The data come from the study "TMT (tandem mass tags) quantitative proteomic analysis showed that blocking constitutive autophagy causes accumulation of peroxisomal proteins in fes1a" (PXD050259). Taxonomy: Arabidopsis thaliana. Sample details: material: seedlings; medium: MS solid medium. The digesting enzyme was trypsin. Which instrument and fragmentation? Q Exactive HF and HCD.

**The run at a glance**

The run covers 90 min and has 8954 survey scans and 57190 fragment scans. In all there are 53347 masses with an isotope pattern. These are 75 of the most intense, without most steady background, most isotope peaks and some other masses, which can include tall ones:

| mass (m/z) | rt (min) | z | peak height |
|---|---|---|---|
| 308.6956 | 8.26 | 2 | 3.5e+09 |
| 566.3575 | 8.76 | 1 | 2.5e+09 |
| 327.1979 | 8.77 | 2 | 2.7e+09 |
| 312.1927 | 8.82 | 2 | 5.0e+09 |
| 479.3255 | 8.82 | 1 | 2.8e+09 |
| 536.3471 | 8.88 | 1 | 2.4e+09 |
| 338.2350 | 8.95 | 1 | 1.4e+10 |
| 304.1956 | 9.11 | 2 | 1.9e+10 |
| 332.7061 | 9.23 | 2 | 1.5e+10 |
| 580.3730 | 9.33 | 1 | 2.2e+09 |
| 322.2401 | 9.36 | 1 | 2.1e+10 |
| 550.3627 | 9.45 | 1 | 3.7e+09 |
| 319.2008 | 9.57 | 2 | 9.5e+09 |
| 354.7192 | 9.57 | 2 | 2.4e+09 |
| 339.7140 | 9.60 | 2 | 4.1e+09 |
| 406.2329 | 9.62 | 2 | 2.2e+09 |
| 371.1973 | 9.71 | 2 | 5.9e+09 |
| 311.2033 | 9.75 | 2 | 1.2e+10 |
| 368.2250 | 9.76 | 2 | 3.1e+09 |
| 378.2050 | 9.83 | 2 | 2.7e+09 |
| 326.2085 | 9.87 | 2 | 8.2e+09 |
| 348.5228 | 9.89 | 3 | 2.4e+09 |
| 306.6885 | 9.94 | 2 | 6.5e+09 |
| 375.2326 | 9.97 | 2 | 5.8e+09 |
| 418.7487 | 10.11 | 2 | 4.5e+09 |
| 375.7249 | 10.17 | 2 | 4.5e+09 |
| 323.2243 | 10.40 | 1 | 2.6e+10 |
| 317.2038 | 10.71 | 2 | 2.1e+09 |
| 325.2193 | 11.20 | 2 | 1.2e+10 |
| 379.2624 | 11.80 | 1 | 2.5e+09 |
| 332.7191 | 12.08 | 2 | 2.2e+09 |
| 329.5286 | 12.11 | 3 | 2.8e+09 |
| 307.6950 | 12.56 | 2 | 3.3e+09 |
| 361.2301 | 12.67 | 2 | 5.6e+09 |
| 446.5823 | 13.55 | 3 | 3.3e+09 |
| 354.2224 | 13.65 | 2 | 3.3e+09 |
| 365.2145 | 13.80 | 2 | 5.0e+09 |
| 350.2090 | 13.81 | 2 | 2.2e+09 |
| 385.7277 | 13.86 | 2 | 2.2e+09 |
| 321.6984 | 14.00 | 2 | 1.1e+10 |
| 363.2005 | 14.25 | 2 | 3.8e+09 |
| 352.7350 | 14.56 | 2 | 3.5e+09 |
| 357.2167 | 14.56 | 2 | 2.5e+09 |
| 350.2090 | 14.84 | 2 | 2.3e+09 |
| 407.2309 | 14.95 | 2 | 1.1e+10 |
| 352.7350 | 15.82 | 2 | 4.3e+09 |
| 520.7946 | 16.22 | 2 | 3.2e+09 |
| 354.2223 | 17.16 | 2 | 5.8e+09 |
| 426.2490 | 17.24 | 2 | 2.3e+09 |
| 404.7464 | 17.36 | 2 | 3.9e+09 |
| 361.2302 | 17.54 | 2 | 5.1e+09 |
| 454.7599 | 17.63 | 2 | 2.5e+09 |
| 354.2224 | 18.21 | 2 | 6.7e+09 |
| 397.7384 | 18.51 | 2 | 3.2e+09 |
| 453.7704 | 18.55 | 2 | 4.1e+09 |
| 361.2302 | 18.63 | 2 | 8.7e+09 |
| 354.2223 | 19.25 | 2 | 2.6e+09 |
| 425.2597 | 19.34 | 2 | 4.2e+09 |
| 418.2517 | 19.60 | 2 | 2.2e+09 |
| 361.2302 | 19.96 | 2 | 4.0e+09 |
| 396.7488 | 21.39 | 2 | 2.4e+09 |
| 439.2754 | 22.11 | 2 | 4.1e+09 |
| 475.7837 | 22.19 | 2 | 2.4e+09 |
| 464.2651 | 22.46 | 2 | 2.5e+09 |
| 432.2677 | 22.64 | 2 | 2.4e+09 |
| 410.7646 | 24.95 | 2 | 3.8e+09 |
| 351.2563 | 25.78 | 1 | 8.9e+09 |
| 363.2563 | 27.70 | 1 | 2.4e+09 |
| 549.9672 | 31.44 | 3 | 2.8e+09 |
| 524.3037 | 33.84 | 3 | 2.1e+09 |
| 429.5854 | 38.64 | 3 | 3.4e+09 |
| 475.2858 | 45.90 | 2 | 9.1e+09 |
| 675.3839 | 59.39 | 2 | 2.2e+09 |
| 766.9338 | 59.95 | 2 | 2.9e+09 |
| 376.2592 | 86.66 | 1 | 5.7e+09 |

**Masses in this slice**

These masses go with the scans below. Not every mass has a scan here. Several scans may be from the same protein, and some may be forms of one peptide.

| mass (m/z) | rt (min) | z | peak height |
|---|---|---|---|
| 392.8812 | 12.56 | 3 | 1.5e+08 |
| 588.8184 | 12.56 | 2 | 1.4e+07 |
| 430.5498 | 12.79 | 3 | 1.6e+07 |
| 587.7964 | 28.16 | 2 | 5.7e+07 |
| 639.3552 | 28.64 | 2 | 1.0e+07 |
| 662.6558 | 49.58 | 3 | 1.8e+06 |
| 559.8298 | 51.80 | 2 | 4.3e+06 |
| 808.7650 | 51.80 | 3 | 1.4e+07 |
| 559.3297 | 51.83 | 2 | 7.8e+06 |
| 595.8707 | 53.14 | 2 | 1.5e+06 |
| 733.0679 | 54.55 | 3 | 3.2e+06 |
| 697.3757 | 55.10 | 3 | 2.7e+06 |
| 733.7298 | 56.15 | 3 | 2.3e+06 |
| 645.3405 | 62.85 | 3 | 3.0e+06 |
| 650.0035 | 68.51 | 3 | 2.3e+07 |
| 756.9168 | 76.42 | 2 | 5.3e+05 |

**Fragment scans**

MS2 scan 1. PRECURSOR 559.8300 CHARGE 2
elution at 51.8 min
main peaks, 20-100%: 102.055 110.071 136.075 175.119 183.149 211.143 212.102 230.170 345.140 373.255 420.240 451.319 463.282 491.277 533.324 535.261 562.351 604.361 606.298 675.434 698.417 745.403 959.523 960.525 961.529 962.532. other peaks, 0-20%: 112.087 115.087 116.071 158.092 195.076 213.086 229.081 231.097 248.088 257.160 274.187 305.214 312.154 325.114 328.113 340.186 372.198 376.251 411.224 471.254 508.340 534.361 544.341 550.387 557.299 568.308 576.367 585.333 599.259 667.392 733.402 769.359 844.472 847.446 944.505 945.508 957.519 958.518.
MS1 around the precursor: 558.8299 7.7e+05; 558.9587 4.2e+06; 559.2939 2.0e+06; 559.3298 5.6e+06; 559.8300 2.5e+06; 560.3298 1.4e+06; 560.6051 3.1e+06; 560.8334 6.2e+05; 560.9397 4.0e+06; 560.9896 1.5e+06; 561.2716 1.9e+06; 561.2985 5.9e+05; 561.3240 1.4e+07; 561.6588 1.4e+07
Interpreted peaks:
ion	m/z
immonium R-NH3	112.087
y1-NH3	158.092
y1	175.119
y2-NH3	257.160
y2	274.187
whole tag	305.214
internal PDV	312.154
y3	373.255
internal PDVV	411.224
b1	420.240
y4-NH3	471.254
b2	533.324
y5-NH3	568.308
y5	585.333
y6	698.417
b4	745.403
b5	844.472
Top hit: [TMTpro]-DLPDVVR isolated at M+1 - confident
From: Protein transport protein SEC23 A (SEC23A, Q84WV4)

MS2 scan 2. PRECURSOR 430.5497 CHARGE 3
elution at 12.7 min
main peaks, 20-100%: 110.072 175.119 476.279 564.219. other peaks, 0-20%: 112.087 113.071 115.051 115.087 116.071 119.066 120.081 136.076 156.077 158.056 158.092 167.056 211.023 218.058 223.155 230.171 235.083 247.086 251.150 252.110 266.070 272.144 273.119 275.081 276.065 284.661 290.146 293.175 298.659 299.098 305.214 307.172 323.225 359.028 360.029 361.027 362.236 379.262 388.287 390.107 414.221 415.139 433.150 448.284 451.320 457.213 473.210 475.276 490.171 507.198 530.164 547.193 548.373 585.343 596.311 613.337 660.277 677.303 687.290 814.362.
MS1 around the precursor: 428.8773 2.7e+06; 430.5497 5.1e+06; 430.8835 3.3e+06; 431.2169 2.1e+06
Interpreted peaks:
ion	m/z
immonium H	110.072
immonium R-NH3	112.087
internal GG	115.051
y1-NH3	158.092
y1	175.119
internal GC[Carbamidomethyl]	218.058
internal HI-CO	223.155
internal HI	251.150
internal NH	252.110
y2-NH3	273.119
internal GGC[Carbamidomethyl]	275.081
internal C[Carbamidomethyl]D	276.065
y2	290.146
b3-NH3^2	298.659
whole tag	305.214
b3^2	307.172
b1	362.236
internal GGC[Carbamidomethyl]D	390.107
y3-NH3	433.150
a2	448.284
b2	476.279
y4-NH3	490.171
y4	507.198
y5-NH3	547.193
y5	564.219
a3	585.343
b3-NH3	596.311
b3	613.337
y6-NH3	660.277
y6	677.303
y7	814.362
Top hit: [TMTpro]-GNHIGGC[Carbamidomethyl]DR - confident
From: Glutaredoxin-C1 (GRXC1, Q8L8T2)

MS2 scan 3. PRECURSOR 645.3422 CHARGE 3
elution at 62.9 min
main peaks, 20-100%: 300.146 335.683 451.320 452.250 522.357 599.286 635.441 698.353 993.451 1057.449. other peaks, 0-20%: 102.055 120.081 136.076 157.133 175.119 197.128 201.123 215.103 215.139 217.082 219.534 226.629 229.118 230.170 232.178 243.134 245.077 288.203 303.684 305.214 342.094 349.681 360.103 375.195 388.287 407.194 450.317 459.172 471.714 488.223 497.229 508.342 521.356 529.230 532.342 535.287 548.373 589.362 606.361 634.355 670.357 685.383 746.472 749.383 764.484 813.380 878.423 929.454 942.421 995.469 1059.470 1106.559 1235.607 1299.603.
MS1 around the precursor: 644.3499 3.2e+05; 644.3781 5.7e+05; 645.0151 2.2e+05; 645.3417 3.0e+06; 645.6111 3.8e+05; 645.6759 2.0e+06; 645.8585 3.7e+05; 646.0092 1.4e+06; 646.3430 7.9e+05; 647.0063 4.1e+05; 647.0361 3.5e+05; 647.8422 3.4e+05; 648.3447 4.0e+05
Interpreted peaks:
ion	m/z
immonium E	102.055
internal DL-CO	201.123
internal VD	215.103
internal LE-CO	215.139
internal DE-CO	217.082
internal DL	229.118
internal LE	243.134
internal DE	245.077
whole tag	305.214
internal DED-H2O	342.094
internal DED	360.103
y1	451.320
b1	452.250
internal VDED	459.172
y2	522.357
b2-CH4SO	535.287
b2	599.286
b3-CH4SO	634.355
y3	635.441
a3	670.357
b3	698.353
y4-H2O	746.472
b4-CH4SO	749.383
y4	764.484
b4	813.380
b5-CH4SO	878.423
b5	942.421
b6-CH4SO	993.451
b6	1057.449
Top hit: [TMTpro]-M[Oxidation]M[Oxidation]VDEDLELAK[TMTpro] - confident
From: GDP-mannose 4,6 dehydratase 2 (MUR1, P93031) (or a close relative)

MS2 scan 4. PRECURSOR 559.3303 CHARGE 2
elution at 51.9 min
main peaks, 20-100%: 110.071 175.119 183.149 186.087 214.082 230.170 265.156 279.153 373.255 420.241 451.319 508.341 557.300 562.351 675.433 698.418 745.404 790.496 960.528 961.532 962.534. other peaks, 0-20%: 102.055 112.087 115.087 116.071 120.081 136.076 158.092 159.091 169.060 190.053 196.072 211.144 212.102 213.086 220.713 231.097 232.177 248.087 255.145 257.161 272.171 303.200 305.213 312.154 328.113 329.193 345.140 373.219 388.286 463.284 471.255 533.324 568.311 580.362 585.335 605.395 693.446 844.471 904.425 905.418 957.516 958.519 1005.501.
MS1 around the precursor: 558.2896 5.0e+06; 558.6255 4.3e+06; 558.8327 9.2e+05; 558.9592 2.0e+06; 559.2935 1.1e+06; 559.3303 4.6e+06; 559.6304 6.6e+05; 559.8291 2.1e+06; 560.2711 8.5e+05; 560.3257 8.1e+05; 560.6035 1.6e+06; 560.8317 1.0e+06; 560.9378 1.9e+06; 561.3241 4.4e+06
Interpreted peaks:
ion	m/z
immonium R-NH3	112.087
y1-NH3	158.092
y1	175.119
y2-NH3	257.161
whole tag	305.213
internal PDV	312.154
y3	373.255
b1	420.241
y4-NH3	471.255
b2	533.324
y5-NH3	568.311
y5	585.335
y6	698.418
b4	745.404
b5	844.471
Top hit: [TMTpro]-DLPDVVR - fairly confident
From: Protein transport protein SEC23 A (SEC23A, Q84WV4)

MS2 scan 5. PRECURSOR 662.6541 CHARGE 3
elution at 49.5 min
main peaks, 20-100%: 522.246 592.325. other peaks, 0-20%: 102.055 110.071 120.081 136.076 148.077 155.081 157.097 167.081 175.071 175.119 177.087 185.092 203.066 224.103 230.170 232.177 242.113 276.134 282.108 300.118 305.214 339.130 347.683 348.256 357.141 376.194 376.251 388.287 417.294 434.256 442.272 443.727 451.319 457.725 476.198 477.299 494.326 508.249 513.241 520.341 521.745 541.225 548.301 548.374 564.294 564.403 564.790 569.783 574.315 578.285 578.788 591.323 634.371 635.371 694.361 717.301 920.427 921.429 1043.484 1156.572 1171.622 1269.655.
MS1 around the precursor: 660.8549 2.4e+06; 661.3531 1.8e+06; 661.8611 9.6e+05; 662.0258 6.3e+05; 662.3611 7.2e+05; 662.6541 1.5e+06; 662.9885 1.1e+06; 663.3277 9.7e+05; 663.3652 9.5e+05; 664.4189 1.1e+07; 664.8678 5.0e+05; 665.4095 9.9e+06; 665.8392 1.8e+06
Interpreted peaks:
ion	m/z
immonium E	102.055
immonium H	110.071
immonium Y	136.076
y2	177.087
internal PSG-H2O	224.103
internal PSG	242.113
internal PSD-H2O	282.108
internal PSD	300.118
whole tag	305.214
b3^2	347.683
internal GPSD	357.141
b4^2	376.194
b1	442.272
b5^2	457.725
y5	476.198
b6-H2O^2	513.241
b6^2	522.246
internal PSGPSD	541.225
b7-H2O^2	569.783
b7^2	578.788
b3	694.361
y8	717.301
b6	1043.484
b7	1156.572
b8	1269.655
Top hit: [TMTpro]-HHDGYELLPSGPSDSA - confident
From: Putative calcium-transporting ATPase 11, plasma membrane-type (ACA11, Q9M2L4)

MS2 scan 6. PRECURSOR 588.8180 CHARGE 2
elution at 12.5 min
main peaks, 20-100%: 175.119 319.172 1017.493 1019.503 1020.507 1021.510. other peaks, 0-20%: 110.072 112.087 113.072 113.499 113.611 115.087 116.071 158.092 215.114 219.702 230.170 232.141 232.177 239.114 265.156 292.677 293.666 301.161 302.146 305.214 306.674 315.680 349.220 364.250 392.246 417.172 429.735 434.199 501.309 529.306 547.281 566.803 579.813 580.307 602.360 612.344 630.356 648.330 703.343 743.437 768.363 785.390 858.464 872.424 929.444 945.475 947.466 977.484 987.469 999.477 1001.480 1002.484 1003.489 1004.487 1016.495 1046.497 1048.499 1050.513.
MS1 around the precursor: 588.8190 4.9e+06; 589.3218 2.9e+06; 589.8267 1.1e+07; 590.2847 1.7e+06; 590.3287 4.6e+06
Interpreted peaks:
ion	m/z
immonium H	110.072
immonium R-NH3	112.087
y1-NH3	158.092
y1	175.119
y2-NH3	215.114
y2	232.141
internal HT	239.114
y3-H2O	301.161
y3-NH3	302.146
whole tag	305.214
y3	319.172
a1	364.250
b1	392.246
y4-NH3	417.172
b5^2	429.735
y4	434.199
a2	501.309
b2	529.306
y5	547.281
precursor-H2O^2	579.813
precursor-NH3^2	580.307
a3	602.360
b3-H2O	612.344
b3	630.356
y6	648.330
b4	743.437
y7-NH3	768.363
y7	785.390
b5	858.464
Top hit: [TMTpro]-SHTIDSGR - confident
From: GDP-mannose 4,6 dehydratase 2 (MUR1, P93031)

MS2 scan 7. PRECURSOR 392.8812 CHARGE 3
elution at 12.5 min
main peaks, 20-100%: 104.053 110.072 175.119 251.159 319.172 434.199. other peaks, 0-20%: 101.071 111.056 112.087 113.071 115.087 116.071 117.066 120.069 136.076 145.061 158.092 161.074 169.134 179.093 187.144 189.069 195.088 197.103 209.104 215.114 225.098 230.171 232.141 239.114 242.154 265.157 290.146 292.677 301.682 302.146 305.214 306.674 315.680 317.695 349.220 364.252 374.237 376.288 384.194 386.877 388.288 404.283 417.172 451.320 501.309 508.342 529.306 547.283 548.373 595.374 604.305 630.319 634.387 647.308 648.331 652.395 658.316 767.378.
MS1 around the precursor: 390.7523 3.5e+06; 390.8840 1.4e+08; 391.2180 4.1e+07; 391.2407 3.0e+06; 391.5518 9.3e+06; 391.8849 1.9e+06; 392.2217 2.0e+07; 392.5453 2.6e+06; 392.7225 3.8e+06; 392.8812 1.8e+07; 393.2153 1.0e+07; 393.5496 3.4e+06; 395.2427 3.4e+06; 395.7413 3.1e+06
The same neutral mass as scan 6, in a different charge state and at about the same time. Recurring here: that scan's b2, y1, y2, y3, y4, y5 and y6.
Interpreted peaks:
ion	m/z
immonium H	110.072
immonium R-NH3	112.087
internal SG-CO	117.066
internal SG	145.061
y1-NH3	158.092
y1	175.119
y2-NH3	215.114
y2	232.141
internal HT	239.114
b2^2	265.157
y3-NH3	302.146
whole tag	305.214
b3-H2O^2	306.674
b3^2	315.680
y3	319.172
a1	364.252
y7-H2O^2	384.194
precursor-H2O^3	386.877
y4-NH3	417.172
y4	434.199
a2	501.309
b2	529.306
y5	547.283
y6-H2O	630.319
y6	648.331
y7-H2O	767.378
Top hit: [TMTpro]-SHTIDSGR - confident
From: GDP-mannose 4,6 dehydratase 2 (MUR1, P93031)

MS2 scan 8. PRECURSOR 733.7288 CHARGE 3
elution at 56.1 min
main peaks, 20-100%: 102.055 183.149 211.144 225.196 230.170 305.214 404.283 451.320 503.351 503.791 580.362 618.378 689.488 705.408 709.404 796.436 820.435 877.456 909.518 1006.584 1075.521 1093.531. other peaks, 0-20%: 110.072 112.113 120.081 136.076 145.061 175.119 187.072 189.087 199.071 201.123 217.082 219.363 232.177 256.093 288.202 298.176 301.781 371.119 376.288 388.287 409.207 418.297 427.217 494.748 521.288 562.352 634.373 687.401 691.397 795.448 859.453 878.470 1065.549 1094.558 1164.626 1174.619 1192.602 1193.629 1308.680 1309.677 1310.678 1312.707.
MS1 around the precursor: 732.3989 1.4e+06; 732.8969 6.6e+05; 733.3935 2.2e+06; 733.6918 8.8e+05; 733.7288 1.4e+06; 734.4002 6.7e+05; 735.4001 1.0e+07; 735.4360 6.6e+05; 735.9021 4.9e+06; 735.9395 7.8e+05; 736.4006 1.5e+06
Interpreted peaks:
ion	m/z
immonium E	102.055
internal PL-CO	183.149
internal GE	187.072
internal ES-CO	189.087
internal ES-H2O	199.071
internal LS	201.123
internal PL	211.144
internal ES	217.082
internal PLS	298.176
whole tag	305.214
a1	376.288
b1	404.283
internal PLSE	427.217
y1	451.320
b2	503.351
y6^2	503.791
y2-H2O	562.352
y2	580.362
b3	618.378
b4-H2O	687.401
y3-H2O	691.397
b4	705.408
y3	709.404
y4	796.436
b5	820.435
b6-H2O	859.453
b6	877.456
y5	909.518
b8-H2O	1075.521
b8	1093.531
b9	1192.602
Top hit: [TMTpro]-VVDSN[Deamidated]GESVPLSEEK[TMTpro] isolated at M+1 - fairly confident
From: Putative calcium-transporting ATPase 11, plasma membrane-type (ACA11, Q9M2L4)

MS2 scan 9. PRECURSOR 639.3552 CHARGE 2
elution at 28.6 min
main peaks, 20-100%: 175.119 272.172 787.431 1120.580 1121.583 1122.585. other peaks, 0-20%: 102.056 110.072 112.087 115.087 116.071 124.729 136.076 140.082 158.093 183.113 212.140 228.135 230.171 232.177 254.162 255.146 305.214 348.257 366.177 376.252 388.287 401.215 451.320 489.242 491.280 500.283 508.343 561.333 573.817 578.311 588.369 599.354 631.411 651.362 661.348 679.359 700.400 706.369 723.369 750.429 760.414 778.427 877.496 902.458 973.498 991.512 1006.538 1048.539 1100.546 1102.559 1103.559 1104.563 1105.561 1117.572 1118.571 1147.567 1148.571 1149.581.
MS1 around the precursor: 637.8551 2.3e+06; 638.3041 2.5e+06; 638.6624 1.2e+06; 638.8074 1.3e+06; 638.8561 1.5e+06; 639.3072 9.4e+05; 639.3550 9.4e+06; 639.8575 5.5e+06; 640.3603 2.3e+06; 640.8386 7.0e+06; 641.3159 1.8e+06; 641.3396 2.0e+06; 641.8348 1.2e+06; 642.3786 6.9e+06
Interpreted peaks:
ion	m/z
immonium E	102.056
immonium R-NH3	112.087
y1-NH3	158.093
y1	175.119
y2-H2O	254.162
y2-NH3	255.146
y2	272.172
whole tag	305.214
a1	348.257
b1	376.252
y3	401.215
b2	491.280
y4	500.283
b3	578.311
y5	599.354
a4	651.362
b4-H2O	661.348
b4	679.359
y6	700.400
a5	750.429
b5-H2O	760.414
b5	778.427
y7	787.431
b6	877.496
y8	902.458
b7	1006.538
Top hit: [TMTpro]-ADSTVVEPR - confident
From: GDP-mannose 4,6 dehydratase 2 (MUR1, P93031)

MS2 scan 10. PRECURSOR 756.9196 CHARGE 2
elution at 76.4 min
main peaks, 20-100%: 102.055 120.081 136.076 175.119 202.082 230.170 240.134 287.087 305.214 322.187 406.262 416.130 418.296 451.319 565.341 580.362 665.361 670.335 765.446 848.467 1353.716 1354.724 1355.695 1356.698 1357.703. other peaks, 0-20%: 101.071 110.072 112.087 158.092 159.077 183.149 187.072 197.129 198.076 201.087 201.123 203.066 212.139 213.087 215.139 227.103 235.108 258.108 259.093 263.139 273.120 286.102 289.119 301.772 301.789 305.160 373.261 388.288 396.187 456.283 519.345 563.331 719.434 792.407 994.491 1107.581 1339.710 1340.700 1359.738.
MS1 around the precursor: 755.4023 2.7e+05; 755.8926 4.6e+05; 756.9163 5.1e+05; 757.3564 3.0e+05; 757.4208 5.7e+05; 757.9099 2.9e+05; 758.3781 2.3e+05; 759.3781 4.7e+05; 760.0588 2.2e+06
Interpreted peaks:
ion	m/z
immonium E	102.055
immonium R-NH3	112.087
immonium F	120.081
y1-NH3	158.092
y1	175.119
y2-NH3	305.160
whole tag	305.214
y2	322.187
b1	406.262
b2	519.345
y5	665.361
b5	848.467
y8	994.491
Top hit: [TMTpro]-TLAEELTEFR - fairly confident
From: Protein transport protein SEC23 A (SEC23A, Q84WV4)

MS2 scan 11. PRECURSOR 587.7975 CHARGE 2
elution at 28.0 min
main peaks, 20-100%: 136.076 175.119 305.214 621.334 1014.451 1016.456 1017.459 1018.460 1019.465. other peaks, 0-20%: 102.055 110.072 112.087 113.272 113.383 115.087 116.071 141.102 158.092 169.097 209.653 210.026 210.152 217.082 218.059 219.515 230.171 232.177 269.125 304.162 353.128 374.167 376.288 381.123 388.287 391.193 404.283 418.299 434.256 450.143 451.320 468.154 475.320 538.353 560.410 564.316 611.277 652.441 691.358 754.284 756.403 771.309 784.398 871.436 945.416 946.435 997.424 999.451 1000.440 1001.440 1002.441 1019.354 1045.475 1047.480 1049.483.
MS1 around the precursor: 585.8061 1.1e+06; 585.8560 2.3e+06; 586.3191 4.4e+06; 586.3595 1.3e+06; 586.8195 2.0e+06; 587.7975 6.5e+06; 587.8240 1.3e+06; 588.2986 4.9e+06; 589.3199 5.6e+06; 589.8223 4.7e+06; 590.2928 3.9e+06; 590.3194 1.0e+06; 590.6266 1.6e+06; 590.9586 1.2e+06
Interpreted peaks:
ion	m/z
immonium E	102.055
immonium R-NH3	112.087
immonium Y	136.076
y1-NH3	158.092
y1	175.119
y2	304.162
whole tag	305.214
y3-NH3	374.167
a1	376.288
internal C[Carbamidomethyl]GY	381.123
y3	391.193
b1	404.283
internal C[Carbamidomethyl]GYS	468.154
b2	564.316
y5	611.277
b3	621.334
y6-NH3	754.284
a4	756.403
y6	771.309
b4	784.398
b5	871.436
Top hit: [TMTpro]-VC[Carbamidomethyl]GYSER - confident
From: F19P19.12 protein (F19P19.12, P93818)

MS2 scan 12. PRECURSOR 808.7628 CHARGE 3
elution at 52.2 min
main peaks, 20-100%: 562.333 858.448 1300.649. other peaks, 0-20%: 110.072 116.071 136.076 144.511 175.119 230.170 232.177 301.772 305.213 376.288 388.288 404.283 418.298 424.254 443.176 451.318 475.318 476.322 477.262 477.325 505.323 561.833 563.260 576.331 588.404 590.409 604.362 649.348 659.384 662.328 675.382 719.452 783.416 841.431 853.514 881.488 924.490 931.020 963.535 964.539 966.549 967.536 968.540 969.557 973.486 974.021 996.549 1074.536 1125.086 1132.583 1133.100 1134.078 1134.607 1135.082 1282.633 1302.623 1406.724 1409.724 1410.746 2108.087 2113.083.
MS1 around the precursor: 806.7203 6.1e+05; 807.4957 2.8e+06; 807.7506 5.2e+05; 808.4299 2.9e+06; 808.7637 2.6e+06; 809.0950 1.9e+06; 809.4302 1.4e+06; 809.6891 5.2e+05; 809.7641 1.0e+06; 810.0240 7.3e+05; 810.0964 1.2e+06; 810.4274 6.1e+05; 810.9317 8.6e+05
Interpreted peaks:
ion	m/z
y1	175.119
whole tag	305.213
internal PVVQ	424.254
internal DPET	443.176
b2	477.262
b5^2	562.333
y4	563.260
b3	576.331
y5	662.328
b7^2	675.382
b9^2	783.416
y7-NH3	841.431
y7	858.448
b11^2	881.488
y13^2	924.490
b12^2	931.020
y8	973.486
y14^2	974.021
y9	1074.536
b15^2	1125.086
y11-H2O	1282.633
Top hit: [TMTpro]-GDVK[TMTpro]DPETDPVVQMER isolated at M+1 - confident
From: Probable enoyl-CoA hydratase 1, peroxisomal (ECHIA, Q6NL24)

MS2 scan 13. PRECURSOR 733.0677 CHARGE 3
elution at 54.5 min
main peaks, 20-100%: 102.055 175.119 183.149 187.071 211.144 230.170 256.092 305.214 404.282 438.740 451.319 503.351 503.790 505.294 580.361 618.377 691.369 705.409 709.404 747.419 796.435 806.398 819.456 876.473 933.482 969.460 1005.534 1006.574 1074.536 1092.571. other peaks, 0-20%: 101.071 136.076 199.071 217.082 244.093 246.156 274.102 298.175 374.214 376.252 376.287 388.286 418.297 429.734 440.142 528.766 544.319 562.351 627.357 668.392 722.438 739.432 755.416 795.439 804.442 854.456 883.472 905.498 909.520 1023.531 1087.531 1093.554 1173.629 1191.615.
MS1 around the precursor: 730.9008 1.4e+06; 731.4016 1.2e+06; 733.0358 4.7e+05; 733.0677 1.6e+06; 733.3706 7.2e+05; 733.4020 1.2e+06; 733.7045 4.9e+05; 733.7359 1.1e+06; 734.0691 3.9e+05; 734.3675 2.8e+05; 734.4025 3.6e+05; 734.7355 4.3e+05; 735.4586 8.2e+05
Interpreted peaks:
ion	m/z
immonium E	102.055
internal PL-CO	183.149
internal GE	187.071
internal ES-H2O	199.071
internal PL	211.144
internal ES	217.082
internal GES-H2O	256.092
internal GES	274.102
internal PLS	298.175
whole tag	305.214
a1	376.287
b1	404.282
y1	451.319
b2	503.351
y6^2	503.790
y7-H2O^2	544.319
y2-H2O	562.351
y2	580.361
b3	618.377
b4	705.409
y3	709.404
y4	796.435
b5	819.456
b6	876.473
y5	909.520
y6	1006.574
b8-H2O	1074.536
b9	1191.615
Top hit: [TMTpro]-VVDSNGESVPLSEEK[TMTpro] - confident
From: Putative calcium-transporting ATPase 11, plasma membrane-type (ACA11, Q9M2L4)
Probably mixed in: [TMTpro]-AEIEGEIGM[Oxidation]QQM[Oxidation]GLQAR (3+), giving y1 175.119, y2 246.156, y3 374.214, b2 505.294, b4 747.419, b5 804.442, b6 933.482

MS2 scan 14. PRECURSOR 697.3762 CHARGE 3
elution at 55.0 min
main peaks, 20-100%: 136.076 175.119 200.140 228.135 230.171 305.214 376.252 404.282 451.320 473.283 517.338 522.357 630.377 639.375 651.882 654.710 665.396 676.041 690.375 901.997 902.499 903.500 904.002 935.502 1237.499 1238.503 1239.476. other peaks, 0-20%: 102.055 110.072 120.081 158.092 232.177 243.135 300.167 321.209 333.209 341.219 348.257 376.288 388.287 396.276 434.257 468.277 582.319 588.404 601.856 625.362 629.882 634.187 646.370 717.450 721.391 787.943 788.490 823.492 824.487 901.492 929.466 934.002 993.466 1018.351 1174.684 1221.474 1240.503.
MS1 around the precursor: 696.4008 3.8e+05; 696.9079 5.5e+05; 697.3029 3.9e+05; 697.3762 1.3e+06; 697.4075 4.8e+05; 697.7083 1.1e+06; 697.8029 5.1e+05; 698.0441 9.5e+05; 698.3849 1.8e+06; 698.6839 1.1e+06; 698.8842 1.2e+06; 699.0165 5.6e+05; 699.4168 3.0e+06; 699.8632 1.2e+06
Interpreted peaks:
ion	m/z
immonium E	102.055
y1-NH3	158.092
y1	175.119
whole tag	305.214
y4^2	396.276
y6^2	517.338
y8-H2O^2	630.377
y8^2	639.375
precursor-CH4SO^3	676.041
Top hit: [TMTpro]-M[Oxidation]M[Oxidation]VDEDLELAK[TMTpro]R - fairly confident
From: GDP-mannose 4,6 dehydratase 2 (MUR1, P93031) (or a close relative)

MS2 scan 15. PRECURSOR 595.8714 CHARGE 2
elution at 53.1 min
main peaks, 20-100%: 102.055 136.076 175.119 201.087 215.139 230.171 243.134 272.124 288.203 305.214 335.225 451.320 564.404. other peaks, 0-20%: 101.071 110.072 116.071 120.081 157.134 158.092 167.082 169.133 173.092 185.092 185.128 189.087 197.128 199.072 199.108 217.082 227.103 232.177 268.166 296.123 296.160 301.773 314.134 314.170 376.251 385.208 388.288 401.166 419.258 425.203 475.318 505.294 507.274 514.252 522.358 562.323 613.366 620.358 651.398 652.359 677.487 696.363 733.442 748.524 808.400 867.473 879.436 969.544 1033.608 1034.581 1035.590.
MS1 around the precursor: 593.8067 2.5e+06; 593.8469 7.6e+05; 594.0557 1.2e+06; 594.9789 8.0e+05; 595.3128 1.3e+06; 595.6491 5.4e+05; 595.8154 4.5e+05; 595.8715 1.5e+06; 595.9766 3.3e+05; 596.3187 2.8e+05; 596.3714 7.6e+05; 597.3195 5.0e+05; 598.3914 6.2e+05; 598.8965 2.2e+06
Interpreted peaks:
ion	m/z
a1	102.055
a2	215.139
b2	243.134
internal AEA	272.124
b3-H2O	296.160
whole tag	305.214
b3	314.170
internal IAEA	385.208
b4-H2O	425.203
y1	451.320
b5	514.252
y2	564.404
y3	677.487
y4	748.524
Top hit: EIAEAIIK[TMTpro] - confident
From: Probable enoyl-CoA hydratase 1, peroxisomal (ECHIA, Q6NL24)

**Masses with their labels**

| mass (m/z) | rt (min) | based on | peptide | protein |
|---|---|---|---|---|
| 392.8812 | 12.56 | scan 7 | [TMTpro]-SHTIDSGR | MUR1 |
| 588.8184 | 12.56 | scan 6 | [TMTpro]-SHTIDSGR | MUR1 |
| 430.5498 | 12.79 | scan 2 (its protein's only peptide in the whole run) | [TMTpro]-GNHIGGC[Carbamidomethyl]DR | GRXC1 (rests on one peptide) |
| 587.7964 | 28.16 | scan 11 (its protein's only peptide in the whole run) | [TMTpro]-VC[Carbamidomethyl]GYSER | F19P19.12 (rests on one peptide) |
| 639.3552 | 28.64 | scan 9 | [TMTpro]-ADSTVVEPR | MUR1 |
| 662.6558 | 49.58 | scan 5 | [TMTpro]-HHDGYELLPSGPSDSA | ACA11 |
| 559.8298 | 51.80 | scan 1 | [TMTpro]-DLPDVVR isolated at M+1 | SEC23A |
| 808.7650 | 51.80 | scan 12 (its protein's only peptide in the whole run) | [TMTpro]-GDVK[TMTpro]DPETDPVVQMER isolated at M+1 | ECHIA (rests on one peptide) |
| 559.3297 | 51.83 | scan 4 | [TMTpro]-DLPDVVR | SEC23A |
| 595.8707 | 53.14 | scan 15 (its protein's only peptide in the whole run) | EIAEAIIK[TMTpro] | ECHIA (rests on one peptide) |
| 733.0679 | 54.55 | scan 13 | [TMTpro]-VVDSNGESVPLSEEK[TMTpro] | ACA11 |
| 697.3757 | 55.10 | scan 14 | [TMTpro]-M[Oxidation]M[Oxidation]VDEDLELAK[TMTpro]R | MUR1 (or a close relative) |
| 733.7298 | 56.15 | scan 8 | [TMTpro]-VVDSN[Deamidated]GESVPLSEEK[TMTpro] isolated at M+1 | ACA11 |
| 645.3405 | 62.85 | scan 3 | [TMTpro]-M[Oxidation]M[Oxidation]VDEDLELAK[TMTpro] | MUR1 (or a close relative) |
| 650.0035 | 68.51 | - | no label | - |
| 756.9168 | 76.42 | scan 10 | [TMTpro]-TLAEELTEFR | SEC23A |

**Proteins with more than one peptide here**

- Scans 1, 4 and 10: 2 peptides of Protein transport protein SEC23 A (SEC23A, Q84WV4). These scans cover residues 141-147 and 792-801 of its 880 residues.
- Scans 3, 6, 7, 9 and 14: 4 peptides of GDP-mannose 4,6 dehydratase 2 (MUR1, P93031). These scans cover residues 20-28, 146-153 and 346-357 of its 373 residues. 2 of the peptides could also come from a close relative.
- Scans 5, 8 and 13: 2 peptides of Putative calcium-transporting ATPase 11, plasma membrane-type (ACA11, Q9M2L4). These scans cover residues 585-599 and 1010-1025 of its 1025 residues.
- Scans 12 and 15: 2 peptides of Probable enoyl-CoA hydratase 1, peroxisomal (ECHIA, Q6NL24). These scans cover residues 81-96 and 195-202 of its 265 residues.